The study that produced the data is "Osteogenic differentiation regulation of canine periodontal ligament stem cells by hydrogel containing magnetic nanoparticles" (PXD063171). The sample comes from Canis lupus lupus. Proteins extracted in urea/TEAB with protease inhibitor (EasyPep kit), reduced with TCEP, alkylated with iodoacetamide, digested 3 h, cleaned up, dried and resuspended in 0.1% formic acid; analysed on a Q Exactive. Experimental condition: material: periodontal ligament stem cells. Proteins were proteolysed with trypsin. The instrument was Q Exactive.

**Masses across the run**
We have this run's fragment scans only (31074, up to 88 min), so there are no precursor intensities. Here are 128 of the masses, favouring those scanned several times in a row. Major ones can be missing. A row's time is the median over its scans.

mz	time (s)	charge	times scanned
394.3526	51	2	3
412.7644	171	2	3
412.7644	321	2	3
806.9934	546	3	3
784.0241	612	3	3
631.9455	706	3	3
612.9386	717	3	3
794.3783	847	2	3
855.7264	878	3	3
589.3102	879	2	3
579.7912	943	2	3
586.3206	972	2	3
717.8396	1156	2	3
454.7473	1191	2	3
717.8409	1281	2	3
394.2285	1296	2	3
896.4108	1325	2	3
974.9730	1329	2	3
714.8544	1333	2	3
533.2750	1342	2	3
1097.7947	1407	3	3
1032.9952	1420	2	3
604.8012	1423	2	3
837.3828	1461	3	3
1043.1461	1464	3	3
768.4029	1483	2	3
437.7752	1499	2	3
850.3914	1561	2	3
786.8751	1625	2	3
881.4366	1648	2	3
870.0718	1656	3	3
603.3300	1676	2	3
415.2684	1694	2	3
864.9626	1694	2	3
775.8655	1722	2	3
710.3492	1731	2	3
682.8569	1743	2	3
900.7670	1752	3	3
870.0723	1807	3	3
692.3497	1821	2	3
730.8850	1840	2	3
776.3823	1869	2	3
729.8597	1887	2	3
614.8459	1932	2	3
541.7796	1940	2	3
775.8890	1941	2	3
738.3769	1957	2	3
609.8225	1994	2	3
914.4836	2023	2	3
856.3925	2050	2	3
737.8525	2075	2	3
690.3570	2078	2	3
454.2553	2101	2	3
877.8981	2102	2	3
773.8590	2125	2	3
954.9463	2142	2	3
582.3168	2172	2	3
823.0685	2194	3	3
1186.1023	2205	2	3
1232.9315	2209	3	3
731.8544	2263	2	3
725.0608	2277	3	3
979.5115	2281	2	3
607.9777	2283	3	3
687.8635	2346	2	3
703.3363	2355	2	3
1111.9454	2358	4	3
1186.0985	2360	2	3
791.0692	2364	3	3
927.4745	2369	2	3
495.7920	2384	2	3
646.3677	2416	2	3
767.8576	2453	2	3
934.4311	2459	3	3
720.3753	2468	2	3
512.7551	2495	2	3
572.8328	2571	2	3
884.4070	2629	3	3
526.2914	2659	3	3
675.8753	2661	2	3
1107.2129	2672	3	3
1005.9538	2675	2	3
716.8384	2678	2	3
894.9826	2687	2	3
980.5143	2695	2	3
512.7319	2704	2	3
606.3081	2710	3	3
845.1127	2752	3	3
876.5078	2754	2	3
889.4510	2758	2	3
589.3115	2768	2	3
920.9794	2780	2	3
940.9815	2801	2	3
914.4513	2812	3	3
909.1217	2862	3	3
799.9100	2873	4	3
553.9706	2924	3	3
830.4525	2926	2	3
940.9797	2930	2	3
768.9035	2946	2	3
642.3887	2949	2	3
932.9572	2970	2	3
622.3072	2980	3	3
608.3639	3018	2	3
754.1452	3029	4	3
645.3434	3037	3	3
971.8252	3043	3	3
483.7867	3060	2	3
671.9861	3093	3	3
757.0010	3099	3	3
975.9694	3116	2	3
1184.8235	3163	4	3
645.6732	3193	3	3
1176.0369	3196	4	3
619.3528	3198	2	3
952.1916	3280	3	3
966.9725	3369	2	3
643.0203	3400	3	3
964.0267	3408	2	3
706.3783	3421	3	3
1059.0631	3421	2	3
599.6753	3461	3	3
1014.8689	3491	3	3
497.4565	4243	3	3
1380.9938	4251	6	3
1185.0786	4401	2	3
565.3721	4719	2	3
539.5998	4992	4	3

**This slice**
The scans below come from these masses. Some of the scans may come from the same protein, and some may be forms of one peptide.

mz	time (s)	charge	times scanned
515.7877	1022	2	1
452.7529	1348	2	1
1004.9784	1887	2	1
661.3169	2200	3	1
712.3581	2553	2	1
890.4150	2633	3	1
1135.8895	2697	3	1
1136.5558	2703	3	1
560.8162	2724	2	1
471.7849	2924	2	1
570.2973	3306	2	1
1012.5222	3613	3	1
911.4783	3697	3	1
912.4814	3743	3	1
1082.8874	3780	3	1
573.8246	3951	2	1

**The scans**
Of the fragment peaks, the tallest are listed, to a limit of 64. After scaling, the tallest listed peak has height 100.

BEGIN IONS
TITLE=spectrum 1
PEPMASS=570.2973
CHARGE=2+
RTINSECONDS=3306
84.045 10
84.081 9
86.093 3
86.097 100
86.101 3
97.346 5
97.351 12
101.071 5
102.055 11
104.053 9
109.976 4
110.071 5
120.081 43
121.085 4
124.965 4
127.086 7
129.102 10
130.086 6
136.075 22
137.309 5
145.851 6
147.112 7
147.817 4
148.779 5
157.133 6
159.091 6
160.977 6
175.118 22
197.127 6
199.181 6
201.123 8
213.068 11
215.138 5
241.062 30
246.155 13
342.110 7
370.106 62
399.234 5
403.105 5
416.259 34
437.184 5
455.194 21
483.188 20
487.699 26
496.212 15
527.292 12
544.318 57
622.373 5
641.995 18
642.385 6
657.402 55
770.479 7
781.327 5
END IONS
Peak labels: 84.045 imm E-H2O | 86.097 imm L/I | 101.071 imm Q | 102.055 imm E | 175.118 y1+ | 213.068 a2+ | 241.062 b2+ | 246.155 y2+ | 342.110 a3+ | 370.106 b3+ | 399.234 y4-NH3+ | 416.259 y4+ | 455.194 a4+ | 483.188 b4+ | 527.292 y5-NH3+ | 544.318 y5+ | 657.402 y6+ | 770.479 y7+
Match: C[Pyro-carbamidomethyl]PELLQGLAR
P(correct): 0.75
Protein: Ephrin type-A receptor 2 (A0A8C0MYF1), if the peptide is right

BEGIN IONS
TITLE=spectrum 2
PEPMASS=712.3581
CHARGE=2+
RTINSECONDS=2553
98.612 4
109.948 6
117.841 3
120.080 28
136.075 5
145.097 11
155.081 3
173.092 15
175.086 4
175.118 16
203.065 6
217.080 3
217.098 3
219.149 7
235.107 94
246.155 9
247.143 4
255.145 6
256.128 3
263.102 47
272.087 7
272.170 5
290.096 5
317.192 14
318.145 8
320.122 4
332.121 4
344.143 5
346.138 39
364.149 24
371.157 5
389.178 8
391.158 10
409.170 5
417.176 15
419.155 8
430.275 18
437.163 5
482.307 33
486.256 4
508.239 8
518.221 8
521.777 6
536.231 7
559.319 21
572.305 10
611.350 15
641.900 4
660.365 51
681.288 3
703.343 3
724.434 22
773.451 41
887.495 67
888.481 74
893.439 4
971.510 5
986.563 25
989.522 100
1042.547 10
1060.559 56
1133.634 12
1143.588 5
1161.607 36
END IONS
Peak labels: 120.080 imm F | 145.097 TA-CO internal | 155.081 TA-H2O internal | 173.092 TA internal | 175.118 y1+ | 217.080 TD internal | 235.107 a2+ | 246.155 y2+ | 263.102 b2+ | 317.192 y3+ | 346.138 b3-H2O+ | 364.149 b3+ | 417.176 b4-H2O+ | 430.275 y4+ | 486.256 y9-H2O++ | 508.239 a5+ | 518.221 b5-H2O+ | 521.777 y10-H2O++ | 536.231 b5+ | 559.319 y5+ | 572.305 y11-H2O++ | 660.365 y6+ | 703.343 parent-H2O++ | 773.451 y7+ | 888.481 y8+ | 971.510 y9-H2O+ | 989.522 y9+ | 1042.547 y10-H2O+ | 1060.559 y10+ | 1143.588 y11-H2O+ | 1161.607 y11+
Match: DFTATDLTELAAR
P(correct): 0.99
Protein: Acetyl-CoA acyltransferase 2 (ACAA2, A0A8C0M0D8)

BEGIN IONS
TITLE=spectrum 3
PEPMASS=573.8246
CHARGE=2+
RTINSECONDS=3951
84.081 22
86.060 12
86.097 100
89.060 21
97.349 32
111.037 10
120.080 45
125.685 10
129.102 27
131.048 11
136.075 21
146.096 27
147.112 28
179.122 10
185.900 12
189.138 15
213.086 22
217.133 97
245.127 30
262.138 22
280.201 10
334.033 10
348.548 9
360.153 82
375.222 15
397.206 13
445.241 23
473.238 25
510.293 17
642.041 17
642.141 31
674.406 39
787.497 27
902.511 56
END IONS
Peak labels: 84.081 imm K-NH3 | 86.097 imm L/I | 120.080 imm F | 129.102 y1-H2O+ | 146.096 a1+ | 147.112 y1+ | 217.133 a2+ | 245.127 b2+ | 262.138 y2+ | 360.153 b3+ | 375.222 y3+ | 445.241 a4+ | 473.238 b4+ | 674.406 y6+ | 787.497 y7+ | 902.511 y8+
Match: [Delta:H(2)C(2)]-FADIVSILDK
P(correct): 0.85
Protein: Ephrin type-A receptor 2 (A0A8C0MYF1)

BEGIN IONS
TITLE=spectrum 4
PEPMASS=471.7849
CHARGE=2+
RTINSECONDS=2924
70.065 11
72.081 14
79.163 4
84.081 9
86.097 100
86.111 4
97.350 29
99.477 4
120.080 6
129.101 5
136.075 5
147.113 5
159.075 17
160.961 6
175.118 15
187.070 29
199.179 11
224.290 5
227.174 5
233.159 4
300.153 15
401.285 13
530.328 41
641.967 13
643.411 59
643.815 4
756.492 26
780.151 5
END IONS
Peak labels: 86.097 imm L/I | 159.075 a2+ | 175.118 y1+ | 187.070 b2+ | 199.179 LL-CO internal | 227.174 LL internal | 300.153 b3+ | 401.285 y3+ | 530.328 y4+ | 643.411 y5+ | 756.492 y6+
Match: DALLELLR
P(correct): 0.99
Protein: Bystin (BYSL, A0A8C0MBF4)

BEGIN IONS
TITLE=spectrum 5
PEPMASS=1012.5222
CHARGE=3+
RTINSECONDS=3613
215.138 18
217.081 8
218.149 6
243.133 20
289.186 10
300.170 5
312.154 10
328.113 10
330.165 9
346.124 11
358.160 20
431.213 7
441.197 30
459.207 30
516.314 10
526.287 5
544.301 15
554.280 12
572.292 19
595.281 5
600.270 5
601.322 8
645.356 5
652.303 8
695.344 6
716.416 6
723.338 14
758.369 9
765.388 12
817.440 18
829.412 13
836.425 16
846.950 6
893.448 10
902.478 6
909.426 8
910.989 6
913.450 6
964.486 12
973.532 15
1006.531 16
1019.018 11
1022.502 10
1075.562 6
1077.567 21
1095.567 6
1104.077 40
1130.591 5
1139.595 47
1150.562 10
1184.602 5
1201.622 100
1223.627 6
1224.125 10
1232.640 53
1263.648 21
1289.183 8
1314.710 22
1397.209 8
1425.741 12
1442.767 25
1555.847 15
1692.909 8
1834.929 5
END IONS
Peak labels: 215.138 a2+ | 217.081 DT internal | 218.149 y2+ | 243.133 b2+ | 289.186 y3+ | 300.170 LW internal | 328.113 EDT-H2O internal | 330.165 a3+ | 346.124 EDT internal | 358.160 b3+ | 431.213 a4+ | 441.197 b4-H2O+ | 459.207 b4+ | 516.314 y5+ | 544.301 a5+ | 554.280 b5-H2O+ | 572.292 b5+ | 601.322 y12++ | 645.356 y6+ | 758.369 b6+ | 817.440 y8+ | 829.412 b7+ | 846.950 y16++ | 902.478 y17-NH3++ | 910.989 y17++ | 973.532 y10+ | 1019.018 y19++ | 1075.562 y20++ | 1095.567 y21-NH3++ | 1104.077 y21++ | 1130.591 y22-H2O++ | 1139.595 y22++ | 1184.602 y12-NH3+ | 1201.622 y12+ | 1223.627 y23-H2O++ | 1224.125 y23-NH3++ | 1232.640 y23++ | 1289.183 y24++ | 1314.710 y13+ | 1397.209 y26++ | 1425.741 y14-NH3+ | 1442.767 y14+ | 1555.847 y15+ | 1692.909 y16+ | 1834.929 b16+
Match: LEDTLWAGLTDQHIQLPMGVTAENLAAK
P(correct): 0.99
Protein: Acetyl-CoA acyltransferase 2 (ACAA2, A0A8C0M0D8)

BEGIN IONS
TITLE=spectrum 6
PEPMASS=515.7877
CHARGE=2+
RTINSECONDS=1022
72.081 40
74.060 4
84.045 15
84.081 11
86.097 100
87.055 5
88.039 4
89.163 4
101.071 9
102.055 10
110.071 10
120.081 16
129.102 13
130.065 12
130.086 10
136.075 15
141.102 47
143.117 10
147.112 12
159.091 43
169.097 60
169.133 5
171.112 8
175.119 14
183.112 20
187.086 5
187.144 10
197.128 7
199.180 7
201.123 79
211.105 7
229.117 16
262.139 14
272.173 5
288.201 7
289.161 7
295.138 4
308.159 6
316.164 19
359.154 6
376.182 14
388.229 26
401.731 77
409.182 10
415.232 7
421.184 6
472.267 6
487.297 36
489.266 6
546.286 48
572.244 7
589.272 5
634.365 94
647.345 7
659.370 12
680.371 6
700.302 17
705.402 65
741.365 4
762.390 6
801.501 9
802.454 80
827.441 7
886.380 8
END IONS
Peak labels: 72.081 imm V | 84.045 imm E-H2O | 87.055 imm N | 102.055 a1+ | 120.081 imm F | 141.102 PA-CO internal | 169.097 PA internal | 169.133 VP-CO internal | 175.119 y1+ | 197.128 VP internal | 201.123 a2+ | 211.105 b2-H2O+ | 229.117 b2+ | 289.161 y2+ | 308.159 b3-H2O+ | 316.164 PAF internal | 388.229 y3+ | 401.731 y7++ | 415.232 VPAF internal | 487.297 y4+ | 634.365 y5+ | 705.402 y6+ | 802.454 y7+
Match: EVPAFVVNR
P(correct): 0.99
Protein: Acetyl-CoA acyltransferase 2 (ACAA2, A0A8C0M0D8)

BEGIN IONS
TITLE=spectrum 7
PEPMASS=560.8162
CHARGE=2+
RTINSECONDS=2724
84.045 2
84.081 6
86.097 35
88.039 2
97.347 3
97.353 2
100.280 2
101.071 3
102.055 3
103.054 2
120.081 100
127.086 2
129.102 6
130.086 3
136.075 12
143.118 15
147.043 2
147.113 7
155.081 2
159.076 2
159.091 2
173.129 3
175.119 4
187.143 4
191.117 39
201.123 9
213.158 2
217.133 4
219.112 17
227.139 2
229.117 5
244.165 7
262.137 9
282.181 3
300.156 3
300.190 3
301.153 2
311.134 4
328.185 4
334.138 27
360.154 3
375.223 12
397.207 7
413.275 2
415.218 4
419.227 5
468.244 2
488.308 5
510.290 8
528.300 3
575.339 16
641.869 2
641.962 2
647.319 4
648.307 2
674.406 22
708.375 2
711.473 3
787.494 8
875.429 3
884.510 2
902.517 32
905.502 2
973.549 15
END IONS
Against scan 3, the neutral mass is about 26.02 Da lighter. The peaks in common include that scan's y1+, y2+, y3+, y6+, y7+ and y8+. Shifted by that mass: that scan's b2+ to 219.112, b3+ to 334.138.
Peak labels: 84.081 imm K-NH3 | 86.097 imm L/I | 88.039 imm D | 120.081 imm F | 129.102 y1-H2O+ | 130.086 y1-NH3+ | 147.113 y1+ | 173.129 SI-CO internal | 191.117 a2+ | 201.123 SI internal | 213.158 IV internal | 219.112 b2+ | 229.117 DI internal | 262.137 y2+ | 282.181 IVS-H2O internal | 300.156 ADI internal | 300.190 IVS internal | 328.185 DIV internal | 334.138 b3+ | 375.223 y3+ | 413.275 IVSI internal | 415.218 DIVS internal | 488.308 y4+ | 575.339 y5+ | 674.406 y6+ | 787.494 y7+ | 884.510 y8-H2O+ | 902.517 y8+ | 973.549 y9+
Match: FADIVSILDK
P(correct): 0.99
Protein: Ephrin type-A receptor 2 (A0A8C0MYF1)

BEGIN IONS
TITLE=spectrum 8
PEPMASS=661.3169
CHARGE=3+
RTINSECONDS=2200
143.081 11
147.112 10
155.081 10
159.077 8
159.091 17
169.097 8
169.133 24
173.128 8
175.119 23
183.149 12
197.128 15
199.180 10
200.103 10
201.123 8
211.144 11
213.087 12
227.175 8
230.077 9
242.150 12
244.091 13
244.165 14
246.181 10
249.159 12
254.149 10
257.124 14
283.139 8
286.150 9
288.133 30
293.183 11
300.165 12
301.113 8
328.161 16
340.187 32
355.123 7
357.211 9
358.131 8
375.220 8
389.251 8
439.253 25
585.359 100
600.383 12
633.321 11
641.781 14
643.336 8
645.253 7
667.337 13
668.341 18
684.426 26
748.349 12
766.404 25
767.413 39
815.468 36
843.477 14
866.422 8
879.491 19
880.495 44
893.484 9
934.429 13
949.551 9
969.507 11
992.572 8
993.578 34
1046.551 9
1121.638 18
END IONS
Peak labels: 143.081 b2+ | 147.112 y1+ | 244.091 DAG internal | 246.181 y2+ | 257.124 b3+ | 293.183 y5++ | 301.113 AND internal | 340.187 PIE internal | 355.123 b4-NH3+ | 357.211 y3-H2O+ | 375.220 y3+ | 439.253 VPIE internal | 585.359 y5+ | 684.426 y6+ | 815.468 y7+
Match: AANDAGYFNNEMVPIEVK
P(correct): 0.90
Protein: Acetyl-CoA acyltransferase 2 (ACAA2, A0A8C0M0D8)
Further peaks fit a co-eluting peptide: GAAGALLVYDITR (2+), giving 175.119 y1+ | 200.103 b3+ | 328.161 b5+ | 389.251 y3+ | 667.337 y5+ | 766.404 y6+ | 879.491 y7+ | 992.572 y8+

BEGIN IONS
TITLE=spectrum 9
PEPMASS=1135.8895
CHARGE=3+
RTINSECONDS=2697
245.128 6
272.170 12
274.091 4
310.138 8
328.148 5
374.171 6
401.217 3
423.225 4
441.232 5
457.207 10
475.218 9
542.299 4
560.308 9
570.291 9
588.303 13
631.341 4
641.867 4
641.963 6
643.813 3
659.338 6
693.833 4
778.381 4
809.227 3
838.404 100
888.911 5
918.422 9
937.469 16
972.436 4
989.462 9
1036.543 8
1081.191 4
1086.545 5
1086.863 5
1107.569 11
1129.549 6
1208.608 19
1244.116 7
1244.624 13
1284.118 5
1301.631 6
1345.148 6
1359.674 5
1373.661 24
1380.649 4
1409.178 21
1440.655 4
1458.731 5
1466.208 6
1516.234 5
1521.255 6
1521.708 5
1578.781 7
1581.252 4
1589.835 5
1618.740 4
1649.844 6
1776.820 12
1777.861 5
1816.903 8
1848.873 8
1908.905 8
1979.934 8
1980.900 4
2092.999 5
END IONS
Peak labels: 245.128 b2+ | 272.170 y2+ | 310.138 PET-H2O internal | 328.148 PET internal | 374.171 b3+ | 401.217 y3+ | 441.232 PETI internal | 457.207 b4-H2O+ | 475.218 b4+ | 560.308 a5+ | 570.291 b5-H2O+ | 588.303 b5+ | 631.341 a6+ | 659.338 b6+ | 838.404 y8+ | 888.911 y17++ | 918.422 b9+ | 937.469 y9+ | 989.462 b10+ | 1036.543 y10+ | 1107.569 y11+ | 1129.549 parent-H2O+++ | 1208.608 y24++ | 1244.116 y25++ | 1244.624 y12+ | 1284.118 b26++ | 1301.631 y26++ | 1345.148 y27++ | 1359.674 y13+ | 1373.661 y28++ | 1409.178 y29++ | 1458.731 b15+ | 1516.234 y31++ | 1618.740 y15+ | 1776.820 y17+
Match: FPETIAGSDAPSLATVAGTC[Carbamidomethyl]VDHAVVPPGGEEPR isolated at M+1
P(correct): 0.99
Protein: Ephrin type-A receptor 2 (A0A8C0MYF1)

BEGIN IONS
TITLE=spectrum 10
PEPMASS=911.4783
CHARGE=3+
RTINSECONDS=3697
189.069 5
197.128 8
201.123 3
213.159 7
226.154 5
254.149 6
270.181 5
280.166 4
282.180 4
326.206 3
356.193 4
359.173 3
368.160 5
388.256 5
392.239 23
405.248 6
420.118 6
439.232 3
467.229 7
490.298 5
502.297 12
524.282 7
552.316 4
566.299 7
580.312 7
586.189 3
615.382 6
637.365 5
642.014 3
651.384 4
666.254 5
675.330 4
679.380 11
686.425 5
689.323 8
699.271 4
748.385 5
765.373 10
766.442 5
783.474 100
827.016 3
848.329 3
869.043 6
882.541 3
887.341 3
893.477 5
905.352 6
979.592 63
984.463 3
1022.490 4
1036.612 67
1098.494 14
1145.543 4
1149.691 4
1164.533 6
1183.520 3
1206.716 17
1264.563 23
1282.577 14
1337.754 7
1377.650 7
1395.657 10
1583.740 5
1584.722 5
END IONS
Peak labels: 189.069 MG internal | 197.128 PV internal | 201.123 SI internal | 213.159 b2+ | 254.149 GPV internal | 270.181 b3+ | 282.180 PAI internal | 356.193 AING internal | 359.173 MGIG internal | 368.160 GYF internal | 388.256 y4+ | 392.239 y8++ | 420.118 SGC[Carbamidomethyl]D internal | 467.229 VGYF internal | 490.298 y10++ | 502.297 y5+ | 524.282 PAINGA internal | 552.316 a5+ | 580.312 b5+ | 615.382 y6+ | 651.384 a6+ | 679.380 b6+ | 686.425 y7+ | 766.442 y8-NH3+ | 783.474 y8+ | 882.541 y9+ | 979.592 y10+ | 1036.612 y11+ | 1098.494 b10+ | 1149.691 y12+ | 1206.716 y13+ | 1264.563 b12-H2O+ | 1282.577 b12+ | 1337.754 y14+ | 1377.650 b13-H2O+ | 1395.657 b13+
Match: IVGYFVSGC[Carbamidomethyl]DPSIMGIGPVPAINGALK
P(correct): 0.99
Protein: Acetyl-CoA acyltransferase 2 (ACAA2, A0A8C0M0D8)

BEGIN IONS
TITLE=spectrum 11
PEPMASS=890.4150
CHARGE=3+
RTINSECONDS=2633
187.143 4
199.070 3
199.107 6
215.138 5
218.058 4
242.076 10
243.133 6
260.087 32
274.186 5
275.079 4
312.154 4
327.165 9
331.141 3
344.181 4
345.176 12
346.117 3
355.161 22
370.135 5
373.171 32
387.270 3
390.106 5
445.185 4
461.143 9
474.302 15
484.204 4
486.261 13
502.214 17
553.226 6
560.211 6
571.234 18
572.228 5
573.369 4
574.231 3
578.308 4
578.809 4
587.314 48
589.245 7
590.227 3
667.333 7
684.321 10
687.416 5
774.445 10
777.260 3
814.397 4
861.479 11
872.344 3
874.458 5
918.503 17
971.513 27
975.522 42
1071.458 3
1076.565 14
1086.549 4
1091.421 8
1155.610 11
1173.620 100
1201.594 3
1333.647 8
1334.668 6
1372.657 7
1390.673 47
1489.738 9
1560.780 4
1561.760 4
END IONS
Peak labels: 187.143 a2+ | 215.138 b2+ | 344.181 b3+ | 486.261 y11++ | 814.397 b7+ | 874.458 y10+ | 971.513 y11+ | 1201.594 y13+
Match: LTEEPLMC[Carbamidomethyl]AYC[Carbamidomethyl]VTEPGAGSDVAGIK isolated at M+1
P(correct): 0.55
Protein: Medium-chain specific acyl-CoA dehydrogenase, mitochondrial (ACADM, A0A8P0NLM5), if the peptide is right

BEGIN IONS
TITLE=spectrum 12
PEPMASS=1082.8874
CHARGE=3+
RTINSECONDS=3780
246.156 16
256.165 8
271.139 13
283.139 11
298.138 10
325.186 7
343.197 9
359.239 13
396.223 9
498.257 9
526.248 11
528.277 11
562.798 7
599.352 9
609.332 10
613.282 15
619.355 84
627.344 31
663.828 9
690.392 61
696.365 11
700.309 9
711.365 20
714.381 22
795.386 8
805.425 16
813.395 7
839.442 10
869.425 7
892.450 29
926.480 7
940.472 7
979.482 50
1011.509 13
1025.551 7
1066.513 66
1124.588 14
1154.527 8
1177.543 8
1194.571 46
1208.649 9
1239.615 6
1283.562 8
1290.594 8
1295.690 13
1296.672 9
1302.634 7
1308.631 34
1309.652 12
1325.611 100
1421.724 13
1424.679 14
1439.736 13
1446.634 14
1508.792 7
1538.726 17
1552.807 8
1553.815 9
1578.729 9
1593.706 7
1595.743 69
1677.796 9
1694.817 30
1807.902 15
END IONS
Peak labels: 246.156 y2+ | 256.165 b3+ | 271.139 VGN internal | 298.138 PEA internal | 325.186 b4-H2O+ | 343.197 b4+ | 359.239 y3+ | 396.223 b5-H2O+ | 526.248 PEAID internal | 528.277 b7+ | 599.352 a8+ | 609.332 b8-H2O+ | 613.282 PEAIDS internal | 619.355 y5+ | 627.344 b8+ | 690.392 y6+ | 696.365 b9-H2O+ | 714.381 b9+ | 805.425 y7+ | 892.450 y8+ | 940.472 b11+ | 979.482 y9+ | 1011.509 b12+ | 1066.513 y10+ | 1124.588 b13+ | 1177.543 y11-NH3+ | 1194.571 y11+ | 1239.615 b14+ | 1308.631 b15-H2O+ | 1325.611 y12+ | 1421.724 b16-H2O+ | 1424.679 y13+ | 1439.736 b16+ | 1538.726 y14+ | 1552.807 b17+ | 1553.815 b17+ iso1 | 1578.729 y15-NH3+ | 1595.743 y15+ | 1677.796 y16-NH3+ | 1694.817 y16+ | 1807.902 y17+
Match: AALSAGGVSPEAIDSIIVGNVMQSSSDAPYLAR
P(correct): 0.99
Protein: Acetyl-CoA acyltransferase 2 (ACAA2, A0A8C0M0D8)

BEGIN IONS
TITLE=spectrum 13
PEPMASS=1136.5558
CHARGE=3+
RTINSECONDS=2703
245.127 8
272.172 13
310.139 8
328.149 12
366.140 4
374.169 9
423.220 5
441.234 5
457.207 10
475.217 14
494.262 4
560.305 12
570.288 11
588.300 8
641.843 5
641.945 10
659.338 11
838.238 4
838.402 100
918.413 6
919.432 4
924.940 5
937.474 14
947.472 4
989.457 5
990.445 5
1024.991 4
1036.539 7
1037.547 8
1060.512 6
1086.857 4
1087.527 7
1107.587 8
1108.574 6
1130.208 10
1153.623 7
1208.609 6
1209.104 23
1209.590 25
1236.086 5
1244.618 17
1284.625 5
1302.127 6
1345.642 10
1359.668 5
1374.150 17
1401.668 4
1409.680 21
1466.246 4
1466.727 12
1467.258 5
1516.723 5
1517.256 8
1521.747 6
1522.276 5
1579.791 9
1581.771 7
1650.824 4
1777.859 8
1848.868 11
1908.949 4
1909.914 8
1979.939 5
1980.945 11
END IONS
Peak labels: 245.127 b2+ | 272.172 y2+ | 310.139 PET-H2O internal | 328.149 PET internal | 374.169 b3+ | 441.234 PETI internal | 457.207 b4-H2O+ | 475.217 b4+ | 560.305 a5+ | 570.288 b5-H2O+ | 588.300 b5+ | 659.338 b6+ | 838.402 y8+ | 918.413 b9+ | 937.474 y9+ | 989.457 b10+ | 1036.539 y10+ | 1037.547 y10+ iso1 | 1107.587 y11+ | 1208.609 y24++ | 1209.104 y24++ iso1 | 1244.618 y12+ | 1359.668 y13+ | 1409.680 b29++
Match: FPETIAGSDAPSLATVAGTC[Carbamidomethyl]VDHAVVPPGGEEPR isolated at M+3
P(correct): 0.90
Protein: Ephrin type-A receptor 2 (A0A8C0MYF1)

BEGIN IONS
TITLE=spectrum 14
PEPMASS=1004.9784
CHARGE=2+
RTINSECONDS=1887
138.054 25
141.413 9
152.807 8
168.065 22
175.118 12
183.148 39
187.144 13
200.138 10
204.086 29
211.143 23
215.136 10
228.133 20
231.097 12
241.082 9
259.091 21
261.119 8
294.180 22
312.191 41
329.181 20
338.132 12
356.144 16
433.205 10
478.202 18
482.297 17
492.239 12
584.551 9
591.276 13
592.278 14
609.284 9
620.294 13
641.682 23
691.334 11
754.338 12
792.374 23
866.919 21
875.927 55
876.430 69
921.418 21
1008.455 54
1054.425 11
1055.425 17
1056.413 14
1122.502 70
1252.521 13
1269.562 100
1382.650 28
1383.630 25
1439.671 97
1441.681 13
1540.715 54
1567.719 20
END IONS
Peak labels: 175.118 y1+ | 183.148 PL-CO internal | 187.144 LT-CO internal | 211.143 PL internal | 215.136 LT internal | 231.097 a2+ | 241.082 b2-H2O+ | 259.091 b2+ | 294.180 PLT-H2O internal | 312.191 PLT internal | 338.132 b3-H2O+ | 356.144 b3+ | 482.297 PLTGL internal | 492.239 y4+ | 609.284 b6-H2O+ | 620.294 y5+ | 691.334 y6+ | 792.374 y7+ | 866.919 y16-H2O++ | 875.927 y16++ | 876.430 y16++ iso1 | 921.418 y8+ | 1008.455 y9+ | 1122.502 y10+ | 1252.521 y11-NH3+ | 1269.562 y11+ | 1382.650 y12+ | 1439.671 y13+ | 1540.715 y14+
Match: EEPLTGLFNSETAQESTR
P(correct): 0.99
Protein: Serine/threonine-protein kinase VRK2 (VRK2, A0A8C0PAT1)

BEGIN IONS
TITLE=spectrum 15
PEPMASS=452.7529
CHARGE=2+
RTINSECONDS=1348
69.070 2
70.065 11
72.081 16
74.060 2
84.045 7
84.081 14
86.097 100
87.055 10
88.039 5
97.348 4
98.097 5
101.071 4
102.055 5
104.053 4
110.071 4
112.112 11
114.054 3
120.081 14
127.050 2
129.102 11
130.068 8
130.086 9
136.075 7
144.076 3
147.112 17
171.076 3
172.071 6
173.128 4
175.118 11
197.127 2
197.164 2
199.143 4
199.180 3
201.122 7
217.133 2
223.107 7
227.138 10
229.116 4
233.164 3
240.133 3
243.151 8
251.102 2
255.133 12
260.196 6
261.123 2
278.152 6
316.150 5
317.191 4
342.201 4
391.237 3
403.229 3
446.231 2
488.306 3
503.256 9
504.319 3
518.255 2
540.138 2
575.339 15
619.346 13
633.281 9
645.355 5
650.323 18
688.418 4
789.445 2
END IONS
Peak labels: 84.045 imm E-H2O | 84.081 imm K-NH3 | 86.097 imm L/I | 88.039 imm D | 102.055 a1+ | 129.102 y1-H2O+ | 130.086 y1-NH3+ | 147.112 y1+ | 260.196 y2+ | 316.150 ISD internal | 342.201 DIL internal | 488.306 y4+ | 575.339 y5+ | 688.418 y6+
Match: ESISDILK
P(correct): 0.90
Protein: Ectonucleotide pyrophosphatase/phosphodiesterase family member 1 (ENPP1, A0A8C0PJE1)

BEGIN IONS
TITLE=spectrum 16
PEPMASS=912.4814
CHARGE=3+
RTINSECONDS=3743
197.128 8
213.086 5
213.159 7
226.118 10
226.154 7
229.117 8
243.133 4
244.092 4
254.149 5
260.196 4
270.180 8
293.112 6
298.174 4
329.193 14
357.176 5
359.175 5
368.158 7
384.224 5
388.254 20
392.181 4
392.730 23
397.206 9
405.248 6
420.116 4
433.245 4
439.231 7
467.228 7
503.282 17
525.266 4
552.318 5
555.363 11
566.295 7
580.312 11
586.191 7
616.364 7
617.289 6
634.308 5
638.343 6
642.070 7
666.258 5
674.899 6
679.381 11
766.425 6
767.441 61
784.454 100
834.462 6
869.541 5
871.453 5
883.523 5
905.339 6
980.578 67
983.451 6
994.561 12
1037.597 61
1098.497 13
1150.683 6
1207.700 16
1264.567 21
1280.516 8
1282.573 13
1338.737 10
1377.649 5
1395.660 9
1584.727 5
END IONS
Peak labels: 197.128 PV internal | 213.086 DP internal | 213.159 b2+ | 229.117 IN[Deamidated] internal | 244.092 N[Deamidated]GA internal | 254.149 GPV internal | 260.196 y2+ | 270.180 b3+ | 298.174 PSI internal | 357.176 AIN[Deamidated]G internal | 359.175 MGIG internal | 368.158 GYF internal | 384.224 y8-NH3++ | 388.254 y4+ | 392.730 y8++ | 397.206 PAIN[Deamidated] internal | 405.248 a4+ | 420.116 SGC[Carbamidomethyl]D internal | 433.245 b4+ | 467.228 VGYF internal | 503.282 y5+ | 525.266 PAIN[Deamidated]GA internal | 552.318 a5+ | 580.312 b5+ | 616.364 y6+ | 679.381 b6+ | 784.454 y8+ | 883.523 y9+ | 980.578 y10+ | 983.451 b9+ | 1037.597 y11+ | 1098.497 b10+ | 1150.683 y12+ | 1207.700 y13+ | 1264.567 b12-H2O+ | 1282.573 b12+ | 1338.737 y14+ | 1377.649 b13-H2O+ | 1395.660 b13+
Match: IVGYFVSGC[Carbamidomethyl]DPSIMGIGPVPAIN[Deamidated]GALK isolated at M+2
P(correct): 0.90
Protein: Acetyl-CoA acyltransferase 2 (ACAA2, A0A8C0M0D8)

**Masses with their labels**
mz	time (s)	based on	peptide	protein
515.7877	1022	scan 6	EVPAFVVNR	ACAA2
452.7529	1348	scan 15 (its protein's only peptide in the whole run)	ESISDILK	ENPP1 (rests on one peptide)
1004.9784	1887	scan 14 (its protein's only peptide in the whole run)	EEPLTGLFNSETAQESTR	VRK2 (rests on one peptide)
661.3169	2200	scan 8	AANDAGYFNNEMVPIEVK	ACAA2
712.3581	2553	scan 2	DFTATDLTELAAR	ACAA2
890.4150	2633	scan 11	LTEEPLMC[Carbamidomethyl]AYC[Carbamidomethyl]VTEPGAGSDVAGIK isolated at M+1 (uncertain)	ACADM, if the peptide is right
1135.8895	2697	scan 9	FPETIAGSDAPSLATVAGTC[Carbamidomethyl]VDHAVVPPGGEEPR isolated at M+1	Ephrin type-A receptor 2 (A0A8C0MYF1)
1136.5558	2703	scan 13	FPETIAGSDAPSLATVAGTC[Carbamidomethyl]VDHAVVPPGGEEPR isolated at M+3	Ephrin type-A receptor 2 (A0A8C0MYF1)
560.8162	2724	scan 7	FADIVSILDK	Ephrin type-A receptor 2 (A0A8C0MYF1)
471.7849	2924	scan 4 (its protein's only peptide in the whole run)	DALLELLR	BYSL (rests on one peptide)
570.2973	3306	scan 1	C[Pyro-carbamidomethyl]PELLQGLAR (uncertain)	Ephrin type-A receptor 2 (A0A8C0MYF1), if the peptide is right
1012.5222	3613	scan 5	LEDTLWAGLTDQHIQLPMGVTAENLAAK	ACAA2
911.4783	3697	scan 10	IVGYFVSGC[Carbamidomethyl]DPSIMGIGPVPAINGALK	ACAA2
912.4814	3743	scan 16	IVGYFVSGC[Carbamidomethyl]DPSIMGIGPVPAIN[Deamidated]GALK isolated at M+2	ACAA2
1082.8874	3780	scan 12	AALSAGGVSPEAIDSIIVGNVMQSSSDAPYLAR	ACAA2
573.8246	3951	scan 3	[Delta:H(2)C(2)]-FADIVSILDK	Ephrin type-A receptor 2 (A0A8C0MYF1)

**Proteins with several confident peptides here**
- Scans 2, 5, 6, 8, 10, 12 and 16: 6 peptides of Acetyl-CoA acyltransferase 2 (ACAA2, A0A8C0M0D8). These scans cover residues 26-71, 82-90, 144-171, 192-209 and 279-305 of its 471 residues.
- Scans 3, 7, 9 and 13: 2 peptides of Ephrin type-A receptor 2 (A0A8C0MYF1). These scans cover residues 344-377 and 996-1005 of its 1108 residues. Scan 1 may belong here too.